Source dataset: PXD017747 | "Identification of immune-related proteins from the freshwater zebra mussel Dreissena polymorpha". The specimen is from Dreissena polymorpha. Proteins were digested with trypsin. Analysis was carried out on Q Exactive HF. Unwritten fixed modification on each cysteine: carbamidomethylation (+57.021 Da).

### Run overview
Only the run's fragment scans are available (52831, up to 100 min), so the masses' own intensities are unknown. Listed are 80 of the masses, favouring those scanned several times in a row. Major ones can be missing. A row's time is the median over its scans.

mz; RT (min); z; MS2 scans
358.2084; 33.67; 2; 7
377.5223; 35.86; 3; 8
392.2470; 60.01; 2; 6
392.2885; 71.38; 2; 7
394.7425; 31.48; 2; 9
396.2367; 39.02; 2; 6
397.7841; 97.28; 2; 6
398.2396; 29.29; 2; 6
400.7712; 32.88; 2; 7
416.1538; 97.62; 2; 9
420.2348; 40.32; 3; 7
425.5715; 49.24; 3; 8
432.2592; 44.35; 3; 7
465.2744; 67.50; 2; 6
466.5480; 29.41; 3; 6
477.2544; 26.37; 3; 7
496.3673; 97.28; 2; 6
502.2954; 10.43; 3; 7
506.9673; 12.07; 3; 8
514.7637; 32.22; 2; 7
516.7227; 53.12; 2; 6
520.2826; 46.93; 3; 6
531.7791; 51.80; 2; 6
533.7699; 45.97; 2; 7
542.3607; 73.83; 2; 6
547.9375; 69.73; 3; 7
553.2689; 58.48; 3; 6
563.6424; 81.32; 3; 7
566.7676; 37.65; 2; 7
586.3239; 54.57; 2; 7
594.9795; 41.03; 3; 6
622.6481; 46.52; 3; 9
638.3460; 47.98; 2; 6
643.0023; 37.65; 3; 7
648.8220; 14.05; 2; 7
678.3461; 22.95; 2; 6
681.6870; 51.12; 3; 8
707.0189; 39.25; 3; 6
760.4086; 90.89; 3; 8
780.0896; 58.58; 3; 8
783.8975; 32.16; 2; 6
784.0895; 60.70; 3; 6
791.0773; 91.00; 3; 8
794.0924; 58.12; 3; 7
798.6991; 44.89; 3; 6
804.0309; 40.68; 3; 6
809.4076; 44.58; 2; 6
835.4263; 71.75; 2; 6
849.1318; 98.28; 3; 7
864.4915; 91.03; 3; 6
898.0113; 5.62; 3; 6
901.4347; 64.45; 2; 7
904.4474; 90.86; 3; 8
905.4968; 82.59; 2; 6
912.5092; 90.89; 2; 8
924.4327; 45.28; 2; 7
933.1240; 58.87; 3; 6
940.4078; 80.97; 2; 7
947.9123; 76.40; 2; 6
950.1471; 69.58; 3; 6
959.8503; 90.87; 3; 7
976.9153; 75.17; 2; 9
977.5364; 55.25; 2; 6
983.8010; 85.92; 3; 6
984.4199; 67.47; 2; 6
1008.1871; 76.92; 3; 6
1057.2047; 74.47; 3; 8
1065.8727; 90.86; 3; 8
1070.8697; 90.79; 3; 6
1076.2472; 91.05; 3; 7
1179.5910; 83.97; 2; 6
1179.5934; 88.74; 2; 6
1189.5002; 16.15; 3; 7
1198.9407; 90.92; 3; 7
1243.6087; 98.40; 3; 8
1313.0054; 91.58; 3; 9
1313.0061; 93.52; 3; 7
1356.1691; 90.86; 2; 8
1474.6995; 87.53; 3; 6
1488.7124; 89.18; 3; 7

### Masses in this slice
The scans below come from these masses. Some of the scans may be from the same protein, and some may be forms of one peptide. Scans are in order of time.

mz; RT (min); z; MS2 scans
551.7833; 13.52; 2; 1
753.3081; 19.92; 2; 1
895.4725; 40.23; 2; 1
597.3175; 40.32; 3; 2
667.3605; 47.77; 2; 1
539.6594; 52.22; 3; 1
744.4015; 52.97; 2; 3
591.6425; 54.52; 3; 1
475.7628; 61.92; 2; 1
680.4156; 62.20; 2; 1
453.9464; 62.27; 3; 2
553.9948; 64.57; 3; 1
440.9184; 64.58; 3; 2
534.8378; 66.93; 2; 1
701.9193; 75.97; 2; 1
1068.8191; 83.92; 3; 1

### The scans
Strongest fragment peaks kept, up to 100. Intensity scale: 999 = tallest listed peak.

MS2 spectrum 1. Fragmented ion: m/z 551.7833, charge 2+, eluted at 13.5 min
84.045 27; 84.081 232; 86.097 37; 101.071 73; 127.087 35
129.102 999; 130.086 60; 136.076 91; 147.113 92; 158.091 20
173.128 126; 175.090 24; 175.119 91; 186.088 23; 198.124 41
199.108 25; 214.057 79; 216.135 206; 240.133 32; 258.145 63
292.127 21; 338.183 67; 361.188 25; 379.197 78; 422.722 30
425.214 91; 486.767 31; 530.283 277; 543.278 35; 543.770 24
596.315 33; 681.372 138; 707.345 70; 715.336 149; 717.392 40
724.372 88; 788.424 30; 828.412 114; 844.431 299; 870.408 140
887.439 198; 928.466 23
Assigned peaks:
y1	175.119
y2	338.183
y3	425.214
y4	596.315
y5	724.372
y6	887.439
b2	216.135
b3	379.197
y1-17	158.091
y5-17	707.345
y6-17	870.408
b2-18	198.124
b2-17	199.108
b3-18	361.188
precursor-17^2	543.278
imm(Q-17)	84.045
imm(K-17)	84.081
imm(Q)	101.071
imm(Y)	136.076
Peptide: SKYQK[Carbamyl]SYR
Assignment confidence: good

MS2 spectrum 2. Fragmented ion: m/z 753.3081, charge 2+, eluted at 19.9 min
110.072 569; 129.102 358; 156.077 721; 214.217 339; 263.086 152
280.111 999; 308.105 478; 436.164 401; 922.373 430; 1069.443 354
Assigned peaks:
y1	156.077
y9	922.373
y10	1069.443
b2	308.105
b3	436.164
a2	280.111
imm(H)	110.072
Peptide: CFQFGSSSHSSHH at M+1
Assignment confidence: good

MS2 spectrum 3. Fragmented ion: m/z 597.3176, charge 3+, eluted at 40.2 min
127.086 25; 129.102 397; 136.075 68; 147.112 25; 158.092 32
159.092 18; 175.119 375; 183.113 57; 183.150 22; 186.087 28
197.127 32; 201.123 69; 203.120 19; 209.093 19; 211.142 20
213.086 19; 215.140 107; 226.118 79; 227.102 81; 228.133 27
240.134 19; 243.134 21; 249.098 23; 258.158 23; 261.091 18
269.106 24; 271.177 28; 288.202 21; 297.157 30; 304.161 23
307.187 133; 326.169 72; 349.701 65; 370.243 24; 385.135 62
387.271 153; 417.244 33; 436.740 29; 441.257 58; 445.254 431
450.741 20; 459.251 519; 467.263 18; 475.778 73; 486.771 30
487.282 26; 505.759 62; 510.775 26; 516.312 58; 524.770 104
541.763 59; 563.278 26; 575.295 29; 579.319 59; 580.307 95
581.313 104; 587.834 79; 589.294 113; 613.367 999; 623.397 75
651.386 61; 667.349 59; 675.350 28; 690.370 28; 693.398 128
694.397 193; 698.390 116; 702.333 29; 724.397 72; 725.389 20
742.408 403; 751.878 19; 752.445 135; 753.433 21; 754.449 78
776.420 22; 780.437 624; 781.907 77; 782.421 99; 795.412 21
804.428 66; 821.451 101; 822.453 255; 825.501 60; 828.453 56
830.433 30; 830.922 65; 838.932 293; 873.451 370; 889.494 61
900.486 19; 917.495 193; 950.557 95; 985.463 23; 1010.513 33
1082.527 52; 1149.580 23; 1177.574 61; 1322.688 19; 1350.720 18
Assigned peaks:
y1	175.119
y2	288.202
y3	387.271
y4	516.312
y5	613.367
y5^2	307.187
y6	742.408
y7	873.451
y8	1010.513
y8^2	505.759
y11^2	675.350
y13^2	781.907
y14^2	838.932
b2	228.133
b4	441.257
b6	651.386
b7	780.437
b8	917.495
b8^2	459.251
b9^2	524.770
b10	1177.574
b10^2	589.294
b12^2	702.333
b13^2	751.878
y1-17	158.092
y2-17	271.177
y3-17	370.243
y6-18	724.397
y6-17	725.389
b8-17^2	450.741
a6	623.397
a7	752.445
a8	889.494
a10	1149.580
internal PI-28	183.150
internal EP-18	209.093
internal PI	211.142
internal EP	227.102
internal ME	261.091
internal HM	269.106
internal PEV	326.169
Peptide: INGRPIEHMEPEVLR
Assignment confidence: firm
Likely also present: ELKQLYLER, charge 2, m/z 596.34; its peaks: b2 243.134, y2 304.161, y3 417.244, y4 580.307, y5 693.398, y6 821.451

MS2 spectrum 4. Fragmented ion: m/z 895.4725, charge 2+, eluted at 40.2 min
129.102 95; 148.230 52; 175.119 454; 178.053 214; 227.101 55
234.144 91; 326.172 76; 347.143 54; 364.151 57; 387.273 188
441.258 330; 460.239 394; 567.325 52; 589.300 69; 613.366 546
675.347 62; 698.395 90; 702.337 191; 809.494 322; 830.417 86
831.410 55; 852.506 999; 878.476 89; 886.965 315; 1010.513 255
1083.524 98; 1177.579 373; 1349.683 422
The same neutral mass as scan 3, at another charge and at about the same time. Recurring here: scan 3's b10, b10^2, b12^2, y1, y3, y5, y8 and y11^2.
Assigned peaks:
y1	175.119
y3	387.273
y5	613.366
y8	1010.513
y11	1349.683
y11^2	675.347
b4	441.258
b10	1177.579
b10^2	589.300
b12^2	702.337
y14-17^2	830.417
precursor-17^2	886.965
internal EP	227.101
internal PEV	326.172
Peptide: INGRPIEHMEPEVLR
Assignment confidence: good

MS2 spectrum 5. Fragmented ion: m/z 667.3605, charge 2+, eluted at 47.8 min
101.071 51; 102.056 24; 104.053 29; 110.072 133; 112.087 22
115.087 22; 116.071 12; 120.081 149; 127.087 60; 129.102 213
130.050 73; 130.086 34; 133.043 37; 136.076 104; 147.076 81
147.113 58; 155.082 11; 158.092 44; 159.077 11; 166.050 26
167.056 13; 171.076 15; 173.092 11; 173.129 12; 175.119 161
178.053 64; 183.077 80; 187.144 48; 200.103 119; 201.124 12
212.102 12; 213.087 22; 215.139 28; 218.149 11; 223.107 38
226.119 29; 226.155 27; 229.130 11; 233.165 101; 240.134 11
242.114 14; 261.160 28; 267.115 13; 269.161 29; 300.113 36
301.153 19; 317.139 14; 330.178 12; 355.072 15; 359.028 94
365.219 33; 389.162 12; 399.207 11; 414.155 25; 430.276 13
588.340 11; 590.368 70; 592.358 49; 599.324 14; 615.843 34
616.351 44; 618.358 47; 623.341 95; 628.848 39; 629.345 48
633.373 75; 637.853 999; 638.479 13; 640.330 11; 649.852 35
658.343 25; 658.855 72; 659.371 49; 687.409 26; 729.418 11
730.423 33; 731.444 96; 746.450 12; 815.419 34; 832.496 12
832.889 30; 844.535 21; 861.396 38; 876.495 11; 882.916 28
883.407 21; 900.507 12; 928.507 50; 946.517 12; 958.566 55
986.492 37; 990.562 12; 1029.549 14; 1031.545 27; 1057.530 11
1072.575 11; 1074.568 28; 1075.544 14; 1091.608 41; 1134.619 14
Assigned peaks:
y1	147.113
y2	218.149
y3	365.219
y5	633.373
y6	746.450
y10	1134.619
b2	200.103
b3	301.153
y1-18	129.102
y1-17	130.086
y2-17	201.124
y5-17	616.351
y6-17	729.418
b2-17	183.077
precursor-17^2	658.855
imm(Q)	101.071
imm(E)	102.056
imm(F)	120.081
Peptide: AQTSAELPK[Carbamyl]FAK
Assignment confidence: fair

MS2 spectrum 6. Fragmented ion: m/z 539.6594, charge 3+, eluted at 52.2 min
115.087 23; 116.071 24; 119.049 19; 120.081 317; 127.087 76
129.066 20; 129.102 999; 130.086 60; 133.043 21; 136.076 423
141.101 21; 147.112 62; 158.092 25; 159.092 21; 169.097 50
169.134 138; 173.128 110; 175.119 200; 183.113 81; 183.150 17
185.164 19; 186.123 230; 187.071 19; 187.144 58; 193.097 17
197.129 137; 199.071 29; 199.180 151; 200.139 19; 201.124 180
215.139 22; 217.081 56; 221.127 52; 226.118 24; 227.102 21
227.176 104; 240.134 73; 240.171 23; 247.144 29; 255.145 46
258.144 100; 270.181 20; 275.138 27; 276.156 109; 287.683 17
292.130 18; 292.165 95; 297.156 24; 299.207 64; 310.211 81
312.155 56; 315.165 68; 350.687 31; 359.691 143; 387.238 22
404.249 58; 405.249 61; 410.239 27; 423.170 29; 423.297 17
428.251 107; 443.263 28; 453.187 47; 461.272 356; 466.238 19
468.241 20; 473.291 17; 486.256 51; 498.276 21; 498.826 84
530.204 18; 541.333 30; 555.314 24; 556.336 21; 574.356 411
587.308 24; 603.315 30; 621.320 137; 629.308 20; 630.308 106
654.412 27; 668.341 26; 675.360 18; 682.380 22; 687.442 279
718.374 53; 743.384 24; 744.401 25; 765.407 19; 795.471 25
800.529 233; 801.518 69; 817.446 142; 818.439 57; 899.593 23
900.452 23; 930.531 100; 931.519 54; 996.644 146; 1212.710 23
Assigned peaks:
y1	147.112
y2	276.156
y3	404.249
y4	461.272
y5	574.356
y5^2	287.683
y6	687.442
y7	800.529
y8	899.593
y9	996.644
y9^2	498.826
y11	1212.710
b2	292.165
b3	405.249
b5	621.320
b6	718.374
b6^2	359.691
b7	817.446
b8	930.531
y1-18	129.102
y1-17	130.086
y2-18	258.144
y4-18	443.263
y5-18	556.336
b2-17	275.138
b3-18	387.238
b5-18	603.315
b6-18^2	350.687
internal PV-28	169.134
internal LS-28	173.128
internal LS-18	183.113
internal GK	186.123
internal PV	197.129
internal SE-18	199.071
internal LL-28	199.180
internal LS	201.124
internal SE	217.081
internal EP	227.102
internal LL	227.176
internal GKE-18	297.156
internal LGK	299.207
internal PVL	310.211
internal GKE	315.165
internal PVLL	423.297
internal LGKE	428.251
imm(Y)	136.076
Peptide: YKLSEPVLLLGKEK
Assignment confidence: firm

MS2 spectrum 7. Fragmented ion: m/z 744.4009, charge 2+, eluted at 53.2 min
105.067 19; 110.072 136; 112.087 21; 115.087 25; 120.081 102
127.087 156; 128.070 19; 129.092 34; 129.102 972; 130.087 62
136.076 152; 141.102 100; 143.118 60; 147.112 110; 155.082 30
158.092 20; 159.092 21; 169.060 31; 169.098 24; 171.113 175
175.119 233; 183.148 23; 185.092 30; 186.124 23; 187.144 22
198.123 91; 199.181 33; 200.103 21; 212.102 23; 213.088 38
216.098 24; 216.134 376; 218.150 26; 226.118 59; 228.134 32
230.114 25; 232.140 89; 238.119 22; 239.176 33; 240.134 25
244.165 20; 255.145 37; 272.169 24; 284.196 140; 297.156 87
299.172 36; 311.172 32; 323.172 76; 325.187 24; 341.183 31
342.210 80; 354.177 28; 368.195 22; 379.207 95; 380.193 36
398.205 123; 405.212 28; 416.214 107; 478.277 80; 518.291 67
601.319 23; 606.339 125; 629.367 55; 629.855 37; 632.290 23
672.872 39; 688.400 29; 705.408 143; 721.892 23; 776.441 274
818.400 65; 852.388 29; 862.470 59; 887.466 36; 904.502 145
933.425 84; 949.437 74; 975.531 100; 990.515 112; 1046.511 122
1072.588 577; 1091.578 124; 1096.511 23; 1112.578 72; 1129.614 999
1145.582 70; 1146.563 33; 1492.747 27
Assigned peaks:
y1	175.119
y2	232.140
y3	379.207
y4	478.277
y5	606.339
y6	705.408
y7	776.441
y8	904.502
y9	975.531
y10	1072.588
y11	1129.614
y13^2	672.872
b4	416.214
y1-17	158.092
y8-17	887.466
y11-17	1112.578
b2-18	213.088
b3-18	341.183
b4-18	398.205
b11-18	1091.578
internal GP-28	127.087
internal PA-28	141.102
internal AV-28	143.118
internal GP	155.082
internal PA	169.098
internal AV	171.113
internal KG	186.124
internal SK-18	198.123
internal AQ	200.103
internal SK	216.134
internal GPA	226.118
internal VQ	228.134
internal PAQ	297.156
internal QAV	299.172
internal GPAQ	354.177
internal PAQA	368.195
imm(R-17)	112.087
imm(F)	120.081
Peptide: [Acetyl]-TSKGPAQAVQVFGR
Assignment confidence: firm

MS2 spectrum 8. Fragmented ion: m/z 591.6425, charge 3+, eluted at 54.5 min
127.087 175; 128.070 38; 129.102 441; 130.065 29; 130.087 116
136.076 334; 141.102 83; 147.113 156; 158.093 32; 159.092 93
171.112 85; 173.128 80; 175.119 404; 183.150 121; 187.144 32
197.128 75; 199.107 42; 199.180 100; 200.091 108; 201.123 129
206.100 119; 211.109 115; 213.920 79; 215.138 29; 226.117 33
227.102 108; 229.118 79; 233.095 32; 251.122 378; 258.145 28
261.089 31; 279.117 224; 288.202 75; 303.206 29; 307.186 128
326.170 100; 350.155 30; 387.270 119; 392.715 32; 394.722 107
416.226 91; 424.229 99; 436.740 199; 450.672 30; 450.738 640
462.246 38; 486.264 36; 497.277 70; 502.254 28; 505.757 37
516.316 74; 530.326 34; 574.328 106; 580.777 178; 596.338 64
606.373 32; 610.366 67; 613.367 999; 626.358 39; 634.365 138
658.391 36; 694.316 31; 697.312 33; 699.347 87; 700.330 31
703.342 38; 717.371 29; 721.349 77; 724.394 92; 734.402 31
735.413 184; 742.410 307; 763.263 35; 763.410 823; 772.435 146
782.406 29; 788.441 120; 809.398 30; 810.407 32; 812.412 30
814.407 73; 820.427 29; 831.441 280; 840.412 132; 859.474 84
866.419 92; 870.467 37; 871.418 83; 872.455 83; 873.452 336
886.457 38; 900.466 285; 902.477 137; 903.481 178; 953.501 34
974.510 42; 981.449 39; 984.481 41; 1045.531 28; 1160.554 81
Compared with scan 4, this peptide measures about 17.02 Da lighter. Shared peaks include that scan's y1, y3 and y5. Moved by the same mass, divided by the ion's charge: scan 4's b4 to 424.229, b10 to 1160.554, b10^2 to 580.777.
Assigned peaks:
y1	175.119
y2	288.202
y3	387.270
y4	516.316
y5	613.367
y5^2	307.186
y6	742.410
y7	873.452
y8^2	505.757
b2	211.109
b4	424.229
b6	634.365
b7	763.410
b8	900.466
b8^2	450.738
b10	1160.554
b10^2	580.777
y1-17	158.093
y5-17	596.338
y6-18	724.394
a6	606.373
a7	735.413
internal EP-28	199.107
internal EV-28	201.123
internal EP	227.102
internal EV	229.118
internal ME-28	233.095
internal ME	261.089
internal PEV	326.170
Peptide: IN[Ammonia-loss]GRPIEHMEPEVLR
Assignment confidence: fair

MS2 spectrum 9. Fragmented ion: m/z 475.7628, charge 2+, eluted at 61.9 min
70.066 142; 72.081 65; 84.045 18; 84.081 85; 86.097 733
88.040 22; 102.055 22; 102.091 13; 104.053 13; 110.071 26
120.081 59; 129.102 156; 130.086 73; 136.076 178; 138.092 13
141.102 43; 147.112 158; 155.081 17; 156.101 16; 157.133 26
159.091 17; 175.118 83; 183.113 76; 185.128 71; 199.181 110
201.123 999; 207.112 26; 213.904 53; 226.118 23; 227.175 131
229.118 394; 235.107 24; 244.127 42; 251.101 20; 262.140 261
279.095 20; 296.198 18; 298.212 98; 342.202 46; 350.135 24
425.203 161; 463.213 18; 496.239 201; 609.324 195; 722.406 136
Assigned peaks:
y1	147.112
y2	262.140
y3	425.203
y4	496.239
y5	609.324
y6	722.406
b2	229.118
b3	342.202
y1-18	129.102
y1-17	130.086
y2-18	244.127
a1	88.040
a2	201.123
internal LA-28	157.133
internal LA	185.128
internal LL-28	199.181
internal AY-28	207.112
internal LL	227.175
internal AY	235.107
internal YD-28	251.101
internal YD	279.095
internal LLA	298.212
internal AYD	350.135
imm(K-17)	84.081
imm(L/I)	86.097
imm(Y)	136.076
Peptide: DLLLAYDK
Assignment confidence: firm

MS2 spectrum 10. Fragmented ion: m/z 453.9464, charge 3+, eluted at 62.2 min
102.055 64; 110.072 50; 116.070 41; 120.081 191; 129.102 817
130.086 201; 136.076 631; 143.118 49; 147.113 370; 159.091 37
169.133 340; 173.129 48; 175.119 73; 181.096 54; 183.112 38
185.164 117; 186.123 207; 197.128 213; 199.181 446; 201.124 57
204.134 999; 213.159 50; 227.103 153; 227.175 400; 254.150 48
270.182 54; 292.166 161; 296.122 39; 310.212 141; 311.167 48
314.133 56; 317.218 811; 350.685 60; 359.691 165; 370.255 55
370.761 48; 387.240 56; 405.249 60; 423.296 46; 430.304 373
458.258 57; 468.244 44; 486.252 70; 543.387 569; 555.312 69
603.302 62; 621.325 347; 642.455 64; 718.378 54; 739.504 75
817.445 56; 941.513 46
Relative to scan 6, the neutral mass is about 257.14 Da lighter. The peaks in common include that scan's b2, b3, b5, b6, b6^2, b7 and y1. Shifted by that mass: that scan's y4 to 204.134 (y2 here), y5 to 317.218 (y3 here), y6 to 430.304 (y4 here), y7 to 543.387 (y5 here), y8 to 642.455 (y6 here).
Assigned peaks:
y1	147.113
y2	204.134
y3	317.218
y4	430.304
y5	543.387
y6	642.455
y7	739.504
y7^2	370.255
b2	292.166
b3	405.249
b5	621.325
b5^2	311.167
b6	718.378
b6^2	359.691
b7	817.445
y1-18	129.102
y1-17	130.086
y2-18	186.123
b3-18	387.240
b6-18^2	350.685
internal PV-28	169.133
internal LS-28	173.129
internal LS-18	183.112
internal VL-28	185.164
internal PV	197.128
internal LL-28	199.181
internal LS	201.124
internal VL	213.159
internal EP	227.103
internal LL	227.175
internal SEP-18	296.122
internal PVL	310.212
internal SEP	314.133
internal PVLL	423.296
internal KLSE	458.258
imm(E)	102.055
imm(Y)	136.076
Peptide: YKLSEPVLLLGK
Assignment confidence: firm

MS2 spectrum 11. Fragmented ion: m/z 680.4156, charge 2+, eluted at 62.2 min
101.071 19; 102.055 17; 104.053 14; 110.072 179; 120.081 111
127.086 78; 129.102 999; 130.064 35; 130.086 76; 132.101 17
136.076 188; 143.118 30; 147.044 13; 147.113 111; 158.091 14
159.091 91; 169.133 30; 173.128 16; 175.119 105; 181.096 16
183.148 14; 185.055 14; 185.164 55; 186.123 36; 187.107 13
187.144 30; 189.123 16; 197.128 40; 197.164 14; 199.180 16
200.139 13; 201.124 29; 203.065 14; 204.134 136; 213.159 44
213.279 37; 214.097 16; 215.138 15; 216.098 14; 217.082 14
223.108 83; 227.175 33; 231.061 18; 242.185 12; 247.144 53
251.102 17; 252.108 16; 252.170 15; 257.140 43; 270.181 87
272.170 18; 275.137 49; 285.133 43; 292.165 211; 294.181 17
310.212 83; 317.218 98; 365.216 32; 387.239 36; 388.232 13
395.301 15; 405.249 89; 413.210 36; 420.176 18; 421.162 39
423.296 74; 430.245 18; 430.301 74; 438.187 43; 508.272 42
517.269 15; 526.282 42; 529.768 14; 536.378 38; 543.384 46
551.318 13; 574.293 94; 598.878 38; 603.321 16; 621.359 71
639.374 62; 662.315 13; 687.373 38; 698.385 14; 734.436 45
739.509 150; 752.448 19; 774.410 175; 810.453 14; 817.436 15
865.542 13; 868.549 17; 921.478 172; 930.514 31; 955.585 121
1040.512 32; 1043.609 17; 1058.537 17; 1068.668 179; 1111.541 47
The same neutral mass as scan 10, in a different charge state and at about the same time. The peaks in common include scan 10's b3, b7, y1, y2, y3, y4, y5 and y7.
Assigned peaks:
y1	147.113
y2	204.134
y3	317.218
y4	430.301
y5	543.384
y7	739.509
y8	868.549
y9	955.585
y10	1068.668
y11^2	598.878
b2	292.165
b3	405.249
b7	817.436
b8	930.514
b9	1043.609
y1-18	129.102
y1-17	130.086
y2-18	186.123
y2-17	187.107
b2-17	275.137
b3-18	387.239
b5-18	603.321
internal PVL	310.212
internal PVLL	423.296
internal PVLLL	536.378
imm(E)	102.055
imm(Y)	136.076
Peptide: YKLSEPVLLLGK
Assignment confidence: firm

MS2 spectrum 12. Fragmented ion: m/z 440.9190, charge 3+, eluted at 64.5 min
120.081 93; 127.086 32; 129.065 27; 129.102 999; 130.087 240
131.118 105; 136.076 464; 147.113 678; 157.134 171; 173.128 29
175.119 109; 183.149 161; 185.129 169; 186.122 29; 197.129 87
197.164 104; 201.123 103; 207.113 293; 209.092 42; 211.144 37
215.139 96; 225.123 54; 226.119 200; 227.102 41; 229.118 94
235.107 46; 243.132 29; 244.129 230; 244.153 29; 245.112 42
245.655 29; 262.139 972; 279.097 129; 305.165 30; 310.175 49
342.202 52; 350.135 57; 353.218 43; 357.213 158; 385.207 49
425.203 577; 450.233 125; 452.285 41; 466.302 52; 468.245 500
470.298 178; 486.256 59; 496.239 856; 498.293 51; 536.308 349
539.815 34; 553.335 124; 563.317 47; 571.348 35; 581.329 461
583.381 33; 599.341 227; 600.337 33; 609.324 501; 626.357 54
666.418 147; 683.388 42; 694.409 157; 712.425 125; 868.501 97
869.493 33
Relative to scan 9, this peptide measures about 370.22 Da heavier. Recurring here: scan 9's y1, y2, y3, y4 and y5. Shifted by that mass: that scan's b2 to 599.341 (b5 here), b3 to 712.425 (b6 here).
Assigned peaks:
y1	147.113
y2	262.139
y3	425.203
y4	496.239
y5	609.324
y5^2	305.165
y9^2	539.815
b2	243.132
b4	486.256
b5	599.341
b6	712.425
y1-18	129.102
y1-17	130.087
y2-18	244.129
y2-17	245.112
b2-18	225.123
b3-18	353.218
b4-18	468.245
b5-18	581.329
b6-18	694.409
a2	215.139
a5	571.348
internal LA-28	157.134
internal LA	185.129
internal DL-28	201.123
internal AY-28	207.113
internal DL	229.118
internal AY	235.107
internal YD	279.097
internal DLL	342.202
internal AYD	350.135
internal IKD	357.213
internal IKDL	470.298
imm(Y)	136.076
Peptide: EIKDLLLAYDK
Assignment confidence: firm

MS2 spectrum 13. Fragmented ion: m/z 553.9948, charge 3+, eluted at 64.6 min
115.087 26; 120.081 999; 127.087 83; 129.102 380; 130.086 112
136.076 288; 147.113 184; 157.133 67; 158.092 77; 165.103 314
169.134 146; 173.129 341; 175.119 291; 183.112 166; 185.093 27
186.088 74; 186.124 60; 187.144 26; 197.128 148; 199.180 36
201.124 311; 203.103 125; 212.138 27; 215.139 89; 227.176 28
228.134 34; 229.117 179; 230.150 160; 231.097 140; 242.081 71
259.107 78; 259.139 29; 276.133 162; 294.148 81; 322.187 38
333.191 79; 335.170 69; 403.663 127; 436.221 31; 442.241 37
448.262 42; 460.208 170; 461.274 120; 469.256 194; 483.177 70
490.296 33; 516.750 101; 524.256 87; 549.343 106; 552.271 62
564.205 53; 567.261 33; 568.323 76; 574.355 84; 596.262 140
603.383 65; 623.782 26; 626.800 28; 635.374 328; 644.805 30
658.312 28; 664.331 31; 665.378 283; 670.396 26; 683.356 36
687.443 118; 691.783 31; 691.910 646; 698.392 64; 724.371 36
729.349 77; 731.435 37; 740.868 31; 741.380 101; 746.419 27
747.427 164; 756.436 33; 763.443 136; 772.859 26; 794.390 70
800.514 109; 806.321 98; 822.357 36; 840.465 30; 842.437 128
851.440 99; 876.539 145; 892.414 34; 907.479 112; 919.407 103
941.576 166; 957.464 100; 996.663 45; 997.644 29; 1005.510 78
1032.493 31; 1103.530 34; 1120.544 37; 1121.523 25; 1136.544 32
Assigned peaks:
y1	147.113
y4	461.274
y5	574.355
y6	687.443
y7	800.514
y9	996.663
b2	335.170
b3	448.262
b5	664.331
y1-18	129.102
y1-17	130.086
b4-18^2	259.139
b7-18	842.437
imm(Y)	136.076
Peptide: YK[Carbamyl]LSEPVLLLGKEK
Assignment confidence: speculative
Runners-up: [Carbamyl]-YKLSEPVLLLGKEK (speculative)

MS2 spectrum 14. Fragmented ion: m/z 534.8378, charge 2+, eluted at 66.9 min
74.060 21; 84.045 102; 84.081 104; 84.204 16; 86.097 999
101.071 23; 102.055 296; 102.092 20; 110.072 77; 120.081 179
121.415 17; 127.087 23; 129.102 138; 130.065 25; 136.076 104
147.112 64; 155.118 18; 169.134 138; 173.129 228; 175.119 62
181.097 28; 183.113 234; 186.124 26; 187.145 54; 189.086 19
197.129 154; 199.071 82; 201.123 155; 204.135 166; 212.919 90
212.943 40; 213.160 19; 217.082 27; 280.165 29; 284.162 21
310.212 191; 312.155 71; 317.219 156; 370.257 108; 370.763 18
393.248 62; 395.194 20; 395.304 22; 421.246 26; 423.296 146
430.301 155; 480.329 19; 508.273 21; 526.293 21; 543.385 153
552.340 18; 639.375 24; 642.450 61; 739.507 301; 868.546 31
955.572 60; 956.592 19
Against scan 11, the neutral mass is about 291.16 Da lighter. Recurring here: scan 11's y1, y2, y3, y4, y5, y7, y8 and y9. Moved by the same mass: scan 11's b7 to 526.293 (b5 here).
Assigned peaks:
y1	147.112
y2	204.135
y3	317.219
y4	430.301
y5	543.385
y6	642.450
y7	739.507
y7^2	370.257
y8	868.546
y9	955.572
b2	201.123
b5	526.293
b6	639.375
y1-18	129.102
y2-18	186.124
b2-18	183.113
b3-18	312.155
b5-18	508.273
a2	173.129
internal PV-28	169.134
internal SE-28	189.086
internal PV	197.129
internal SE-18	199.071
internal VL	213.160
internal SE	217.082
internal PVL	310.212
internal PVLL	423.296
imm(E-18)	84.045
imm(K-17)	84.081
imm(L/I)	86.097
imm(E)	102.055
Peptide: LSEPVLLLGK
Assignment confidence: firm

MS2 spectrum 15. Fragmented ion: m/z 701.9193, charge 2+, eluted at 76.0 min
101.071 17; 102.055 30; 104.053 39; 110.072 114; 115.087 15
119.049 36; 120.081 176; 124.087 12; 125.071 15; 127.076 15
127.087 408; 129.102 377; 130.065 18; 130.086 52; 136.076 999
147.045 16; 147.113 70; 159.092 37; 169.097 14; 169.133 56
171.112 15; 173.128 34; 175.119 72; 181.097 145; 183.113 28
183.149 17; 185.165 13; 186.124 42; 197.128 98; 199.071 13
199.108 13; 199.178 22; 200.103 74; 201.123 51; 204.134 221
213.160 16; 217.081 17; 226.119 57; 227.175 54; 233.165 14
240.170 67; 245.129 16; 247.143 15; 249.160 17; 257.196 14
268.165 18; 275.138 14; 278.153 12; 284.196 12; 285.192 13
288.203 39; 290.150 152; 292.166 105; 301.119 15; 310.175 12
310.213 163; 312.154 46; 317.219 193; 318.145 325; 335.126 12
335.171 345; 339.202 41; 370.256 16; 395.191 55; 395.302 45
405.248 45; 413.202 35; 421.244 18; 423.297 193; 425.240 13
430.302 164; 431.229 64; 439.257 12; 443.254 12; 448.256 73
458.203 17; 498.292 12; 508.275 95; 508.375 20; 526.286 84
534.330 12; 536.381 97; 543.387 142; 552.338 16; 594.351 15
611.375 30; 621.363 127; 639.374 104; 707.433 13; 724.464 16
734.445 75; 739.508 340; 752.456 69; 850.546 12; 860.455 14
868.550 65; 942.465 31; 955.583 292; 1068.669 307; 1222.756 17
Compared with scan 10, the neutral mass is about 43.01 Da heavier. Recurring here: that scan's y1, y2, y3, y4, y5, y7 and y7^2. Shifted by that mass: scan 10's b2 to 335.171, b3 to 448.256, b7 to 860.455.
Assigned peaks:
y1	147.113
y2	204.134
y3	317.219
y4	430.302
y5	543.387
y7	739.508
y7^2	370.256
y8	868.550
y9	955.583
y10	1068.669
b2	335.171
b3	448.256
b7	860.455
y1-18	129.102
y1-17	130.086
y2-18	186.124
y8-18	850.546
b2-17	318.145
b3-17	431.229
internal PV-28	169.133
internal LG	171.112
internal LS-28	173.128
internal LS-18	183.113
internal VL-28	185.165
internal PV	197.128
internal SE-18	199.071
internal LS	201.123
internal VL	213.160
internal SE	217.081
internal LL	227.175
internal K[Carbamyl]L-28	257.196
internal LLG	284.196
internal K[Carbamyl]L	285.192
internal PVL	310.213
internal SEPV	413.202
internal PVLL	423.297
internal EPVL	439.257
internal PVLLL	536.381
imm(E)	102.055
imm(Y)	136.076
Peptide: YK[Carbamyl]LSEPVLLLGK
Assignment confidence: good

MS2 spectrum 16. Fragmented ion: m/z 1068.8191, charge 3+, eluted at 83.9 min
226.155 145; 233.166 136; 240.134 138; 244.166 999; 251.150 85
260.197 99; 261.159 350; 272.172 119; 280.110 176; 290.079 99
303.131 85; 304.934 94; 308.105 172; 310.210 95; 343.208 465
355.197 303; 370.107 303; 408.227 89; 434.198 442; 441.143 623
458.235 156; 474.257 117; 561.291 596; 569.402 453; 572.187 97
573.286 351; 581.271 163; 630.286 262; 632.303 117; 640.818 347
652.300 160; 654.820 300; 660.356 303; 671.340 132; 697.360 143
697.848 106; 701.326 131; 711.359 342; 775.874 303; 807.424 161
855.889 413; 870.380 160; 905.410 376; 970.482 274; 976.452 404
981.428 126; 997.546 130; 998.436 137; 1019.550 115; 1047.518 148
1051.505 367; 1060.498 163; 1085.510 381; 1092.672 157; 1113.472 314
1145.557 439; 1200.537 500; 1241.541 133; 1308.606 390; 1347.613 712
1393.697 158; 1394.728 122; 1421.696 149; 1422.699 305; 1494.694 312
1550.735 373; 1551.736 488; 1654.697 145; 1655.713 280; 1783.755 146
Assigned peaks:
y2	244.166
y4	474.257
y5	561.291
y6	660.356
y7	807.424
y8	970.482
y9	1085.510
y10	1200.537
y11	1347.613
y12	1494.694
y13	1654.697
y14	1783.755
b5	671.340
b9	1145.557
b9^2	573.286
b10	1308.606
b10^2	654.820
b11	1421.696
b11^2	711.359
b12	1550.735
b12^2	775.874
b13^2	855.889
y2-18	226.155
y3-18	355.197
b2-18	240.134
internal CF-28	280.110
internal EC	290.079
internal CF	308.105
b12 iso1	1551.736
y13 iso1	1655.713
Peptide: KEEQRPTFEYLECFFDDYFVSTEPK
Assignment confidence: firm

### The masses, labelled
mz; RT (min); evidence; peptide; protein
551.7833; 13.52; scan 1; SKYQK[Carbamyl]SYR; Small ribosomal subunit protein uS9 (A0A9D4MRP1)
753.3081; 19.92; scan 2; CFQFGSSSHSSHH at M+1; Uncharacterized protein (A0A9D4L6F1)
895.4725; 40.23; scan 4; INGRPIEHMEPEVLR; Small ribosomal subunit protein uS9 (A0A9D4MRP1)
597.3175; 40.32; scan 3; INGRPIEHMEPEVLR; Small ribosomal subunit protein uS9 (A0A9D4MRP1)
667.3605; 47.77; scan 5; AQTSAELPK[Carbamyl]FAK (uncertain); Uncharacterized protein (A0A9D4L6F1), if the peptide is right
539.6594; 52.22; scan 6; YKLSEPVLLLGKEK; Small ribosomal subunit protein uS9 (A0A9D4MRP1)
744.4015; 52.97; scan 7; [Acetyl]-TSKGPAQAVQVFGR; Small ribosomal subunit protein uS9 (A0A9D4MRP1)
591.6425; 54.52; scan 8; IN[Ammonia-loss]GRPIEHMEPEVLR (uncertain); Small ribosomal subunit protein uS9 (A0A9D4MRP1), if the peptide is right
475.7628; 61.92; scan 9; DLLLAYDK; Small ribosomal subunit protein uS9 (A0A9D4MRP1)
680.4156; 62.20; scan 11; YKLSEPVLLLGK; Small ribosomal subunit protein uS9 (A0A9D4MRP1)
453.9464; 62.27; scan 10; YKLSEPVLLLGK; Small ribosomal subunit protein uS9 (A0A9D4MRP1)
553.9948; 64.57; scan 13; YK[Carbamyl]LSEPVLLLGKEK (only a guess); Small ribosomal subunit protein uS9 (A0A9D4MRP1), if the peptide is right
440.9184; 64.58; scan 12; EIKDLLLAYDK; Small ribosomal subunit protein uS9 (A0A9D4MRP1)
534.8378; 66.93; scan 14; LSEPVLLLGK; Small ribosomal subunit protein uS9 (A0A9D4MRP1)
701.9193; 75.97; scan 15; YK[Carbamyl]LSEPVLLLGK; Small ribosomal subunit protein uS9 (A0A9D4MRP1)
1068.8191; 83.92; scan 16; KEEQRPTFEYLECFFDDYFVSTEPK; Serine-threonine/tyrosine-protein kinase catalytic domain-containing protein (A0A9D3YC84)

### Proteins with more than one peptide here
- Scans 1, 3, 4, 6, 7, 9, 10, 11, 12, 14 and 15: 8 peptides of Small ribosomal subunit protein uS9 (DPMN_006283, A0A9D4MRP1). These scans cover residues 2-15, 34-62, 107-117 and 139-146 of its 146 residues. Scans 8 and 13 may belong here too.